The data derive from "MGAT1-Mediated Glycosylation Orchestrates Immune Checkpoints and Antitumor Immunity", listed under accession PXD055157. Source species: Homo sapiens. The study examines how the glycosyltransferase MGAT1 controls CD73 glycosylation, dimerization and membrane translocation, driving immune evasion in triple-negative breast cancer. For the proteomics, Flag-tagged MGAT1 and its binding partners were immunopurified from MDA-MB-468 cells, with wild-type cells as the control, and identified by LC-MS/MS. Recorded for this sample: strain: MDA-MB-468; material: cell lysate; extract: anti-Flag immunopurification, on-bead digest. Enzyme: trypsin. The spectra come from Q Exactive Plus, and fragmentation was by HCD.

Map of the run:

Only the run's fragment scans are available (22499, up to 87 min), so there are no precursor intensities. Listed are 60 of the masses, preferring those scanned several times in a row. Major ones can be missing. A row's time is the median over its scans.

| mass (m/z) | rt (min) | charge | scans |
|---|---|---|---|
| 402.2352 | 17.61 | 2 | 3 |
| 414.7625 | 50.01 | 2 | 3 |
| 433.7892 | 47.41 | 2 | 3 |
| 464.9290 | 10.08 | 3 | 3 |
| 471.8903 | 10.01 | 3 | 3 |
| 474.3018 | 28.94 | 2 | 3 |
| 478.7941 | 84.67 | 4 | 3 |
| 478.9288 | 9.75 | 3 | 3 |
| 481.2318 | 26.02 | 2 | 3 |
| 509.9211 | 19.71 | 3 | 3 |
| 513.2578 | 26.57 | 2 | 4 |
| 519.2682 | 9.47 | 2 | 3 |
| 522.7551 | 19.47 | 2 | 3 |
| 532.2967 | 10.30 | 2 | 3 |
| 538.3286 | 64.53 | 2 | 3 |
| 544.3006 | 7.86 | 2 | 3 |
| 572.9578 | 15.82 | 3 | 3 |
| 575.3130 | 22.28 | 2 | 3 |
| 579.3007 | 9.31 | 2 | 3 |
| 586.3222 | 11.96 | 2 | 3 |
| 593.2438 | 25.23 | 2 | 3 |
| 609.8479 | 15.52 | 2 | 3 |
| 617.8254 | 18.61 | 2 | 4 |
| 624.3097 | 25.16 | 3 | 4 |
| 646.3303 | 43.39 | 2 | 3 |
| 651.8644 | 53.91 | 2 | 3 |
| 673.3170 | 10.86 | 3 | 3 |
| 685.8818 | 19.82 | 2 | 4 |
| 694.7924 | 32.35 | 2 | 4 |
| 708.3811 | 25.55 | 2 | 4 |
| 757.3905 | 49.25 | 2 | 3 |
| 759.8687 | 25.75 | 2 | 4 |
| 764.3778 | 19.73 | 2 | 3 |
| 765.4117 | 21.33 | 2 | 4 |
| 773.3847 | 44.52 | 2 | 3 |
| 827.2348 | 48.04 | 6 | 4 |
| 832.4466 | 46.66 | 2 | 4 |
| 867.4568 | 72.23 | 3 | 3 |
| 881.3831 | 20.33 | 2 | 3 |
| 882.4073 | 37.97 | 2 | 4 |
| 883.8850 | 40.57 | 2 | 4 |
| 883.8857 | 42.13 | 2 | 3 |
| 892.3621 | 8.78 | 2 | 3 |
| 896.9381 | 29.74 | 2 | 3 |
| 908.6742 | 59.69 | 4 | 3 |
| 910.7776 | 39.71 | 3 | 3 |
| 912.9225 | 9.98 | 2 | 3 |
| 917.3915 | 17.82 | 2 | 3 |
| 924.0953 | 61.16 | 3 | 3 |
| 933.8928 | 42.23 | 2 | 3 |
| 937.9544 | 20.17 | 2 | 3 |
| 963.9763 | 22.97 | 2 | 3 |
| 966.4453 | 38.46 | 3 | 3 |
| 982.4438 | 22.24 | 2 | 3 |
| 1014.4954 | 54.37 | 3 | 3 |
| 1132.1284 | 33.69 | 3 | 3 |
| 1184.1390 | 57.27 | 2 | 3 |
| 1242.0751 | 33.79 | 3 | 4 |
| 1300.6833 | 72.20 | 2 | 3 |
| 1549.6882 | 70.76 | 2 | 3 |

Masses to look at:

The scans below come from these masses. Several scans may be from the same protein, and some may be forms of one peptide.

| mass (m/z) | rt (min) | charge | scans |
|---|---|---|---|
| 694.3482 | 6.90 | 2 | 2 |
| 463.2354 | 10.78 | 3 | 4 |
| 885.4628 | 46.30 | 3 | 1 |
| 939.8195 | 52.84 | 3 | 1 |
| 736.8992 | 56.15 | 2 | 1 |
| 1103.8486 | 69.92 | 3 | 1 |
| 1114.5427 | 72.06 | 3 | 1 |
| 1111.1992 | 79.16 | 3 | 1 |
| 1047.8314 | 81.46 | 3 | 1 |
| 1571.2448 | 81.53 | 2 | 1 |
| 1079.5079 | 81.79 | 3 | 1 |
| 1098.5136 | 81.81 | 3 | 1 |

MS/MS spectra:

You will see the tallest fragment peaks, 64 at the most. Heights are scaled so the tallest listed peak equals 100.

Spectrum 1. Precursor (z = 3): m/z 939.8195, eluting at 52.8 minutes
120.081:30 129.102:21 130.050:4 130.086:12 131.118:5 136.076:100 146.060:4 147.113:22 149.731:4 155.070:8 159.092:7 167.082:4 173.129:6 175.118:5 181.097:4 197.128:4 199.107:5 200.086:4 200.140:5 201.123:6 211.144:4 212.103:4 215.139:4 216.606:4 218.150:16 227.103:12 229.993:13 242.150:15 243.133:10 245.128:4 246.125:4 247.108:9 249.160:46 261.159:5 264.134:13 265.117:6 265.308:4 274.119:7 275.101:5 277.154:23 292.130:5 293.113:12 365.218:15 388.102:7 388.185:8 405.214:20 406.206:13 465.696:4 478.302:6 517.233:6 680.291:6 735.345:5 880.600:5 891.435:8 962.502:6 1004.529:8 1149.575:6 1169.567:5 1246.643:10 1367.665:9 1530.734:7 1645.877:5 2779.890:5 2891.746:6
Peptide: YLQYLEYLSQNRPPPNAYELFAK
Estimated probability: 90%
Not ruled out: none found
Source protein: Protein arginine N-methyltransferase 5 (PRMT5, O14744)
Peak annotations:
147.113  y1
218.150  y2
365.218  y3
478.302  y4
1246.643  y11
277.154  b2
405.214  b3
129.102  y1-H2O
130.086  y1-NH3
200.140  y2-H2O
201.123  y2-NH3
388.185  b3-NH3
249.160  a2
212.103  internal PN
215.139  internal LE-CO
242.150  internal LQ
243.133  internal LE
261.159  internal LF
264.134  internal QY-CO
265.117  internal EY-CO
275.101  internal EY-H2O
292.130  internal QY
293.113  internal EY
406.206  internal PPPN
120.081  Imm-F
136.076  Imm-Y

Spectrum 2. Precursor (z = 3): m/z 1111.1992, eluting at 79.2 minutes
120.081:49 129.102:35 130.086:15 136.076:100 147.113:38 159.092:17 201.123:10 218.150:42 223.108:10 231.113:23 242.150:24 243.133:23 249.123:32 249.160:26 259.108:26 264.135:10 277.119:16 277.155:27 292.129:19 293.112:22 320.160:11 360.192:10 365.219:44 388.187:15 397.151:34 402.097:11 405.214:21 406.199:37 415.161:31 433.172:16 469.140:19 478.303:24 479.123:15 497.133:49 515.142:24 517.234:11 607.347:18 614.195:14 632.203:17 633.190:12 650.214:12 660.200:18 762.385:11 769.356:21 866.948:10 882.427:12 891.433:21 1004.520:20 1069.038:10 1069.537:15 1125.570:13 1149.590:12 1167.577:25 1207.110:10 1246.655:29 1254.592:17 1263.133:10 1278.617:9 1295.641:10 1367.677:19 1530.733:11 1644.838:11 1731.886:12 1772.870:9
Against scan 1, this peptide measures about 514.14 Da heavier. Shared peaks include that scan's y1, y2, y3, y4 and y11.
Peptide: EFC(+47.98)SYLQYLEYLSQNRPPPNAYELFAK
Estimated probability: 90%
Not ruled out: none found
Source protein: Protein arginine N-methyltransferase 5 (PRMT5, O14744)
Peak annotations:
147.113  y1
218.150  y2
365.219  y3
478.303  y4
607.347  y5
1149.590  y10
1246.655  y11
1644.838  y14
1731.886  y15
1004.520  y17²⁺
1069.038  y18²⁺
1125.570  y19²⁺
1207.110  y20²⁺
277.119  b2
515.142  b4
129.102  y1-H2O
130.086  y1-NH3
201.123  y2-NH3
259.108  b2-H2O
497.133  b4-H2O
660.200  b5-H2O
249.123  a2
242.150  internal LQ
243.133  internal LE
249.160  internal YL-CO
264.135  internal QY-CO
277.155  internal YL
292.129  internal QY
293.112  internal EY
388.187  internal YLE-H2O
402.097  internal C(+47.98)SY
405.214  internal YLQ
406.199  internal YLE
120.081  Imm-F
136.076  Imm-Y
1069.537  y18²⁺ M+1

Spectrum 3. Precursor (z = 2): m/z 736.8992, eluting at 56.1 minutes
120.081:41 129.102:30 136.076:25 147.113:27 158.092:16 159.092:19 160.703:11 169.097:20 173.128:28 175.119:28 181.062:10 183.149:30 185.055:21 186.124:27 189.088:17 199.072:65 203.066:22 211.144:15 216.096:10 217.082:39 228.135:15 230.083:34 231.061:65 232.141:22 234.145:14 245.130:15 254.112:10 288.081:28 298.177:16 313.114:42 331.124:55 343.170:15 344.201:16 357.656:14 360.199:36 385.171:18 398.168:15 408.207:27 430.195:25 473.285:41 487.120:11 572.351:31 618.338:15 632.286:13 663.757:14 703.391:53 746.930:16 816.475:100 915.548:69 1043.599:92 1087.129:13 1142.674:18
Peptide: DTNVQVLMVLGAGR
Estimated probability: 99%
Not ruled out: none found
Source protein: Protein arginine N-methyltransferase 5 (PRMT5, O14744)
Peak annotations:
175.119  y1
232.141  y2
360.199  y4
473.285  y5
572.351  y6
703.391  y7
816.475  y8
915.548  y9
1043.599  y10
1142.674  y11
217.082  b2
331.124  b3
430.195  b4
158.092  y1-NH3
343.170  y4-NH3
199.072  b2-H2O
313.114  b3-H2O
189.088  a2
216.096  internal TN
228.135  internal VQ
245.130  internal LM
344.201  internal VLM

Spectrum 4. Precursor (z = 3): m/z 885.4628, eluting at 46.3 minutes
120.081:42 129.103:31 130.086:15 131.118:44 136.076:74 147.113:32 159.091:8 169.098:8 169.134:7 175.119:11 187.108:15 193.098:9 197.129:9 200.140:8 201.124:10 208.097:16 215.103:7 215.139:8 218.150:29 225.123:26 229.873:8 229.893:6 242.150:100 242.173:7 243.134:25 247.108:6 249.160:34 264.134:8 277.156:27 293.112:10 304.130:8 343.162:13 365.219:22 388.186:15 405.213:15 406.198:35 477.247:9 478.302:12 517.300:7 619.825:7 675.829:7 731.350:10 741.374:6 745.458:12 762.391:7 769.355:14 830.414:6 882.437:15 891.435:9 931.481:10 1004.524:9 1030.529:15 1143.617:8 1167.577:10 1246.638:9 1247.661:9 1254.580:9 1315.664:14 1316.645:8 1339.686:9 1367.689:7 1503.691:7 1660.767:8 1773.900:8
Against scan 1, the neutral mass is about 163.07 Da lighter. Shared peaks include that scan's y1, y2, y3, y4 and y11. Shifted by that mass: scan 1's b3 to 242.150 (b2 here).
Peptide: LQYLEYLSQNRPPPNAYELFAK
Estimated probability: 90%
Not ruled out: none found
Source protein: Protein arginine N-methyltransferase 5 (PRMT5, O14744)
Peak annotations:
147.113  y1
218.150  y2
365.219  y3
478.302  y4
1246.638  y11
1004.524  y17²⁺
242.150  b2
405.213  b3
129.103  y1-H2O
130.086  y1-NH3
200.140  y2-H2O
201.124  y2-NH3
225.123  b2-NH3
388.186  b3-NH3
215.139  internal LE-CO
243.134  internal LE
249.160  internal YL-CO
277.156  internal YL
293.112  internal EY
406.198  internal YLE
477.247  internal PPPNA
120.081  Imm-F
136.076  Imm-Y

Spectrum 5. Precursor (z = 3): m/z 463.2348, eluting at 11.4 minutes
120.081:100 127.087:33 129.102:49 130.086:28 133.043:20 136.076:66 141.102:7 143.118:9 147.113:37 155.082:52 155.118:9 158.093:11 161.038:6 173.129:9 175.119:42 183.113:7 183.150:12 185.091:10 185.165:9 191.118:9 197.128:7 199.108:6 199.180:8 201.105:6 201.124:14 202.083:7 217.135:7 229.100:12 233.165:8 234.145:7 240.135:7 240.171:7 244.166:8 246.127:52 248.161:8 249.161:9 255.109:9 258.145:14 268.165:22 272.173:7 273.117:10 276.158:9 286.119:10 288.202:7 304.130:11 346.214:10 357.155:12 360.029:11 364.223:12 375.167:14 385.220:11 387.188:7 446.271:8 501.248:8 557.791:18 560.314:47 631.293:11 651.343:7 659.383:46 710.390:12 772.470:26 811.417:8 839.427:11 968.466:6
Peptide: C(+57.02)LLDRVPEEEK
Estimated probability: 99%
Not ruled out: none found
Source protein: Protein arginine N-methyltransferase 5 (PRMT5, O14744)
Peak annotations:
147.113  y1
276.158  y2
631.293  y5
501.248  y8²⁺
557.791  y9²⁺
129.102  y1-H2O
130.086  y1-NH3
258.145  y2-H2O
387.188  y3-H2O
133.043  a1
246.127  a2

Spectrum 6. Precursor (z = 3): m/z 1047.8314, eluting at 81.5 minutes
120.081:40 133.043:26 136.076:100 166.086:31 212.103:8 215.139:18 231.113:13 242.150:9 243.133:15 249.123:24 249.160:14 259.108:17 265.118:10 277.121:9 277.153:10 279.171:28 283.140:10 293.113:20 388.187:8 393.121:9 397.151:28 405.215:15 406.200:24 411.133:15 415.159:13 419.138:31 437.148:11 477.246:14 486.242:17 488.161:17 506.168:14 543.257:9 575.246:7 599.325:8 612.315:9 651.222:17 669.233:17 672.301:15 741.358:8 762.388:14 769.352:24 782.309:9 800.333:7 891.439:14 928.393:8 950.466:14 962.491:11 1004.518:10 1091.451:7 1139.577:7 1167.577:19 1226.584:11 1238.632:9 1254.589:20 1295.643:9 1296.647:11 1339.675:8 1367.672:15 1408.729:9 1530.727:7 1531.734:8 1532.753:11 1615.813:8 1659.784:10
Peptide: EFC(+57.02)SYLQYLEYLSQNRPPPNAYELF
Estimated probability: 90%
Not ruled out: none found
Source protein: Protein arginine N-methyltransferase 5 (PRMT5, O14744)
Peak annotations:
166.086  y1
279.171  y2
950.466  y8
1532.753  y13
277.121  b2
437.148  b3
800.333  b6
928.393  b7
1091.451  b8
259.108  b2-H2O
419.138  b3-H2O
506.168  b4-H2O
669.233  b5-H2O
782.309  b6-H2O
249.123  a2
283.140  internal PNA
388.187  internal YLE-H2O
393.121  internal C(+57.02)SY-H2O
405.215  internal YLQ
406.200  internal YLE
411.133  internal C(+57.02)SY
477.246  internal PPPNA
486.242  internal SQNR
543.257  internal PPNAY
575.246  internal PNAYE
672.301  internal PPNAYE
120.081  Imm-F
133.043  Imm-C(cam)
136.076  Imm-Y

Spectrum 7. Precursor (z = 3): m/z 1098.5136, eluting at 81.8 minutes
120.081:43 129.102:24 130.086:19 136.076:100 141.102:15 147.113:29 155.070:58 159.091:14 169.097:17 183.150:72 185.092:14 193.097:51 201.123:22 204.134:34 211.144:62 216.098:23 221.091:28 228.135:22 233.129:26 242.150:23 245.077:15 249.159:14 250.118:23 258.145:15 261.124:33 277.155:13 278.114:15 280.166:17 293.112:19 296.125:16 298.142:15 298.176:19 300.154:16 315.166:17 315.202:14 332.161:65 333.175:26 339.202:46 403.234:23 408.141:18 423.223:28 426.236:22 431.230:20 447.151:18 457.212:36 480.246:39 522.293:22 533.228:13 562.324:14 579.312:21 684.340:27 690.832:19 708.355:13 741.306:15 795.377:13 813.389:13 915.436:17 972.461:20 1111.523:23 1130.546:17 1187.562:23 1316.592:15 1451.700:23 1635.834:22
Peptide: GYEDYLQSPLQPLMDNLESQTYEVFE(+57.02)K
Estimated probability: 35%
Not ruled out: none found
Source protein: Protein arginine N-methyltransferase 5 (PRMT5, O14744), if the peptide is right
Peak annotations:
147.113  y1
333.175  y2
480.246  y3
579.312  y4
708.355  y5
972.461  y7
1187.562  y9
1316.592  y10
221.091  b2
741.306  b6
129.102  y1-H2O
130.086  y1-NH3
315.166  y2-H2O
447.151  b4-H2O
193.097  a2
280.166  internal SPL-H2O
298.176  internal SPL
339.202  internal PLQ
408.141  internal YED
426.236  internal LQSP
457.212  internal PLMD
684.340  internal PLMDNL
120.081  Imm-F
136.076  Imm-Y

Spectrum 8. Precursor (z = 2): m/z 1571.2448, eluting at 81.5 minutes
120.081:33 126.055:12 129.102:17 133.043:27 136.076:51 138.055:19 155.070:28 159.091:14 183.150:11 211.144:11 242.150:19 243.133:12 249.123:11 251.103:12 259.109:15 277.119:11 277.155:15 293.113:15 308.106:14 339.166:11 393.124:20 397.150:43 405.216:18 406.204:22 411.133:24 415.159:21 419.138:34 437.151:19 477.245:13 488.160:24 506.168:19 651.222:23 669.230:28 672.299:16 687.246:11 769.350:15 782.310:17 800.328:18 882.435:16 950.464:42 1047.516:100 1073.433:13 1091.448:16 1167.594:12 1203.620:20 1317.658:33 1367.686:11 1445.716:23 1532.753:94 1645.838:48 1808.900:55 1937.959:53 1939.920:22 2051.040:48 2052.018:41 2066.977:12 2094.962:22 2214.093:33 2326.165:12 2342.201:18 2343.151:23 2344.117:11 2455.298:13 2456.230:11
The same neutral mass as scan 6, at another charge and at about the same time. Shared peaks include that scan's b2, b3, b6, b8, y8 and y13.
Peptide: EFC(+57.02)SYLQYLEYLSQNRPPPNAYELF
Estimated probability: 99%
Not ruled out: none found
Source protein: Protein arginine N-methyltransferase 5 (PRMT5, O14744)
Peak annotations:
950.464  y8
1047.516  y9
1203.620  y10
1317.658  y11
1445.716  y12
1532.753  y13
1645.838  y14
1808.900  y15
1937.959  y16
2051.040  y17
2214.093  y18
277.119  b2
437.151  b3
687.246  b5
800.328  b6
1091.448  b8
2094.962  b16
259.109  b2-H2O
419.138  b3-H2O
506.168  b4-H2O
669.230  b5-H2O
1073.433  b8-H2O
249.123  a2
2066.977  a16
242.150  internal LQ
243.133  internal LE
251.103  internal SY
277.155  internal YL
293.113  internal EY
308.106  internal FC(+57.02)
393.124  internal C(+57.02)SY-H2O
405.216  internal YLQ
411.133  internal C(+57.02)SY
477.245  internal PPPNA
672.299  internal PPNAYE
120.081  Imm-F
133.043  Imm-C(cam)
136.076  Imm-Y

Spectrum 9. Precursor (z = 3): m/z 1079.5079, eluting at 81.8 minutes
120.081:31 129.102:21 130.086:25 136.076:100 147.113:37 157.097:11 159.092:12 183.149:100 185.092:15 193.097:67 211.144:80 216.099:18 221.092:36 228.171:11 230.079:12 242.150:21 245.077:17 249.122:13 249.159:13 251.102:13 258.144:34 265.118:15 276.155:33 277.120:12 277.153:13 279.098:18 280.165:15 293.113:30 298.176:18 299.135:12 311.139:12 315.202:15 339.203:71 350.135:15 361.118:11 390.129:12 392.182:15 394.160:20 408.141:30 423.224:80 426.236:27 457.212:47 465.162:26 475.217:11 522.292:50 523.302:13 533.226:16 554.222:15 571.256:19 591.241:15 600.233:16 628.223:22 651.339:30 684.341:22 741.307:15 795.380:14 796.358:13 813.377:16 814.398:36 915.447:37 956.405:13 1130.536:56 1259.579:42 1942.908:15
Peptide: GYEDYLQSPLQPLMDNLESQTYEVFEK
Estimated probability: 99%
Not ruled out: none found
Source protein: Protein arginine N-methyltransferase 5 (PRMT5, O14744)
Peak annotations:
147.113  y1
276.155  y2
423.224  y3
522.292  y4
651.339  y5
814.398  y6
915.447  y7
1130.536  y9
1259.579  y10
1942.908  y16
221.092  b2
350.135  b3
465.162  b4
628.223  b5
741.307  b6
956.405  b8
129.102  y1-H2O
130.086  y1-NH3
258.144  y2-H2O
193.097  a2
600.233  a5
157.097  internal SP-CO
183.149  internal PL-CO
185.092  internal SP
211.144  internal PL
216.099  internal QS
230.079  internal DN
242.150  internal LQ
245.077  internal ED
249.122  internal FE-CO
249.159  internal YL-CO
251.102  internal DY-CO
265.118  internal TY
277.120  internal FE
277.153  internal YL
279.098  internal DY
280.165  internal SPL-H2O
293.113  internal YE
298.176  internal SPL
339.203  internal PLQ
361.118  internal MDN
390.129  internal YED-H2O
392.182  internal DYL
394.160  internal TYE
408.141  internal YED
426.236  internal LQSP
457.212  internal PLMD
571.256  internal PLMDN
684.341  internal PLMDNL
120.081  Imm-F
136.076  Imm-Y

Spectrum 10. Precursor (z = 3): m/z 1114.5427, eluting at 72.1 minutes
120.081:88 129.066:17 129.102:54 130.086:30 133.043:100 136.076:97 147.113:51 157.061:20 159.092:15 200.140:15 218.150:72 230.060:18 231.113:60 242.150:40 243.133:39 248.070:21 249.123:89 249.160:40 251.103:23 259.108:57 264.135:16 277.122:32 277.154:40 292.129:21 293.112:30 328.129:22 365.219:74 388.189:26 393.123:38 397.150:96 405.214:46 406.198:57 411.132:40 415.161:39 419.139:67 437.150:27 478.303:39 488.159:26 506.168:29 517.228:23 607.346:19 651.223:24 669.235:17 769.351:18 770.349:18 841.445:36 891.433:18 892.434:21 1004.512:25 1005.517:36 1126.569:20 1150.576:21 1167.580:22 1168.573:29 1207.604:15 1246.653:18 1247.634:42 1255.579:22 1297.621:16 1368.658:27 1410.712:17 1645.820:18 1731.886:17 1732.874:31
Against scan 2, this peptide measures about 10.03 Da heavier. Recurring here: scan 2's b2, y1, y2, y3, y4 and y5.
Peptide: EFC(+57.02)SYLQYLEYLSQNRPPPN(+0.98)AYELFAK
Estimated probability: 85%
Not ruled out: EFC(+57.02)SYLQYLEYLSQNRPPPNAYELFAK as its M+1 isotope (5%)
Either deamidation, or the instrument picked a heavier isotope.
Source protein: Protein arginine N-methyltransferase 5 (PRMT5, O14744)
Peak annotations (best match):
147.113  y1
218.150  y2
365.219  y3
478.303  y4
607.346  y5
841.445  y7
1150.576  y10
1247.634  y11
1645.820  y14
1732.874  y15
1207.604  y20²⁺
277.122  b2
437.150  b3
129.102  y1-H2O
130.086  y1-NH3
200.140  y2-H2O
259.108  b2-H2O
419.139  b3-H2O
506.168  b4-H2O
669.235  b5-H2O
249.123  a2
230.060  internal C(+57.02)S-H2O
242.150  internal LQ
243.133  internal LE
248.070  internal C(+57.02)S
249.160  internal YL-CO
251.103  internal SY
264.135  internal QY-CO
277.154  internal YL
292.129  internal QY
293.112  internal EY
388.189  internal YLE-H2O
393.123  internal C(+57.02)SY-H2O
405.214  internal YLQ
406.198  internal YLE
411.132  internal C(+57.02)SY
120.081  Imm-F
133.043  Imm-C(cam)
136.076  Imm-Y

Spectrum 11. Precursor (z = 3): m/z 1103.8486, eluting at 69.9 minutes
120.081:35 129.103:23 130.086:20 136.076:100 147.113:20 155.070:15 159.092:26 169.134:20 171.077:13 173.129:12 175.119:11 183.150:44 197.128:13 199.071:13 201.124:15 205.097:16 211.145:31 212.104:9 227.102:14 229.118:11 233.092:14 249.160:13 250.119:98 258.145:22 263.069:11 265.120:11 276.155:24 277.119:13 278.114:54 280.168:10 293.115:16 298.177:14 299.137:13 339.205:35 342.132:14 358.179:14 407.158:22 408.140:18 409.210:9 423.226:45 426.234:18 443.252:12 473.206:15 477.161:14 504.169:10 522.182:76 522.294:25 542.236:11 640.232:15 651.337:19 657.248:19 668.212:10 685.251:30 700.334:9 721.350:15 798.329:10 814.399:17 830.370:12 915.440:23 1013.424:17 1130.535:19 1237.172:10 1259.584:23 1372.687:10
Compared with scan 9, the neutral mass is about 73.02 Da heavier. Recurring here: that scan's y2, y3, y4, y5, y6, y7, y9 and y10.
Peptide: (+57.02)-GYEDYLQSPLQPLM(+15.99)DNLESQTYEVFEK
Estimated probability: 70%
Not ruled out: none found
Source protein: Protein arginine N-methyltransferase 5 (PRMT5, O14744), if the peptide is right
Peak annotations:
147.113  y1
276.155  y2
423.226  y3
522.294  y4
651.337  y5
814.399  y6
915.440  y7
1130.535  y9
1259.584  y10
278.114  b2
407.158  b3
522.182  b4
685.251  b5
798.329  b6
1013.424  b8
129.103  y1-H2O
130.086  y1-NH3
258.145  y2-H2O
504.169  b4-H2O
250.119  a2
657.248  a5
183.150  internal PL-CO
201.124  internal EV-CO
211.145  internal PL
229.118  internal EV
263.069  internal M(+15.99)D
265.120  internal TY
277.119  internal FE
280.168  internal SPL-H2O
293.115  internal YE
298.177  internal SPL
339.205  internal PLQ
358.179  internal PLM(+15.99)
408.140  internal YED
426.234  internal LQSP
473.206  internal PLM(+15.99)D
700.334  internal PLM(+15.99)DNL
120.081  Imm-F
136.076  Imm-Y

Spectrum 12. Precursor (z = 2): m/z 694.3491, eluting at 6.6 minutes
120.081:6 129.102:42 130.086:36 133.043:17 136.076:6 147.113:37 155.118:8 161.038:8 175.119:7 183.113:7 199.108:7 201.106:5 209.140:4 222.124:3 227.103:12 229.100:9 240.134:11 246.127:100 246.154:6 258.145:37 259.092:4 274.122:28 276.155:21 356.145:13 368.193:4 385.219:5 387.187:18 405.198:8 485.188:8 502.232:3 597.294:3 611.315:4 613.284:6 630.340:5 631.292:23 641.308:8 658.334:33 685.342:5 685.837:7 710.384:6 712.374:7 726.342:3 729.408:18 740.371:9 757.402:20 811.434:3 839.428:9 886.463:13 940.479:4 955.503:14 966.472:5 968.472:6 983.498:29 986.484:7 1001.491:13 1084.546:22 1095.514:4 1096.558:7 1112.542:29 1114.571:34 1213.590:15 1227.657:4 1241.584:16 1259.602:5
The same neutral mass as scan 5, at another charge, but 5 min earlier. The peaks in common include that scan's y1, y2 and y5.
Peptide: C(+57.02)LLDRVPEEEK
Estimated probability: 99%
Not ruled out: none found
Source protein: Protein arginine N-methyltransferase 5 (PRMT5, O14744)
Peak annotations:
147.113  y1
276.155  y2
405.198  y3
631.292  y5
886.463  y7
1001.491  y8
1114.571  y9
1227.657  y10
274.122  b2
502.232  b4
658.334  b5
757.402  b6
983.498  b8
1112.542  b9
1241.584  b10
129.102  y1-H2O
130.086  y1-NH3
258.145  y2-H2O
387.187  y3-H2O
613.284  y5-H2O
1096.558  y9-H2O
641.308  b5-NH3
740.371  b6-NH3
966.472  b8-NH3
1095.514  b9-NH3
133.043  a1
246.127  a2
630.340  a5
729.408  a6
955.503  a8
1084.546  a9
1213.590  a10
685.342  prec-H2O²⁺
685.837  prec-NH3²⁺
199.108  internal PE-CO
227.103  internal PE
259.092  internal EE
356.145  internal PEE
385.219  internal LDR
485.188  internal PEEE

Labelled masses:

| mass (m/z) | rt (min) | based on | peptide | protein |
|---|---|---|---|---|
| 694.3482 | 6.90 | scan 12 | C(+57.02)LLDRVPEEEK | PRMT5 |
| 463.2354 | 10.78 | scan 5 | C(+57.02)LLDRVPEEEK | PRMT5 |
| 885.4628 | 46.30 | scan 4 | LQYLEYLSQNRPPPNAYELFAK | PRMT5 |
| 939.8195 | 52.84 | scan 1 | YLQYLEYLSQNRPPPNAYELFAK | PRMT5 |
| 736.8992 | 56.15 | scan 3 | DTNVQVLMVLGAGR | PRMT5 |
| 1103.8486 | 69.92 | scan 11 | (+57.02)-GYEDYLQSPLQPLM(+15.99)DNLESQTYEVFEK (uncertain) | PRMT5, if the peptide is right |
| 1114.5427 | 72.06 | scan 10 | EFC(+57.02)SYLQYLEYLSQNRPPPN(+0.98)AYELFAK | PRMT5 |
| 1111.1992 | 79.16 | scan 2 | EFC(+47.98)SYLQYLEYLSQNRPPPNAYELFAK | PRMT5 |
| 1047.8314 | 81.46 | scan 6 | EFC(+57.02)SYLQYLEYLSQNRPPPNAYELF | PRMT5 |
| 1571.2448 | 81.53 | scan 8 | EFC(+57.02)SYLQYLEYLSQNRPPPNAYELF | PRMT5 |
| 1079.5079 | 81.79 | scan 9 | GYEDYLQSPLQPLMDNLESQTYEVFEK | PRMT5 |
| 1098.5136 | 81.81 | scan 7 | GYEDYLQSPLQPLMDNLESQTYEVFE(+57.02)K (only a guess) | PRMT5, if the peptide is right |

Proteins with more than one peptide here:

- Scans 1, 2, 3, 4, 5, 6, 8, 9, 10 and 12: 7 peptides of Protein arginine N-methyltransferase 5 (PRMT5, O14744). These scans cover residues 276-329 and 344-368 of its 637 residues. Scans 7 and 11 may belong here too.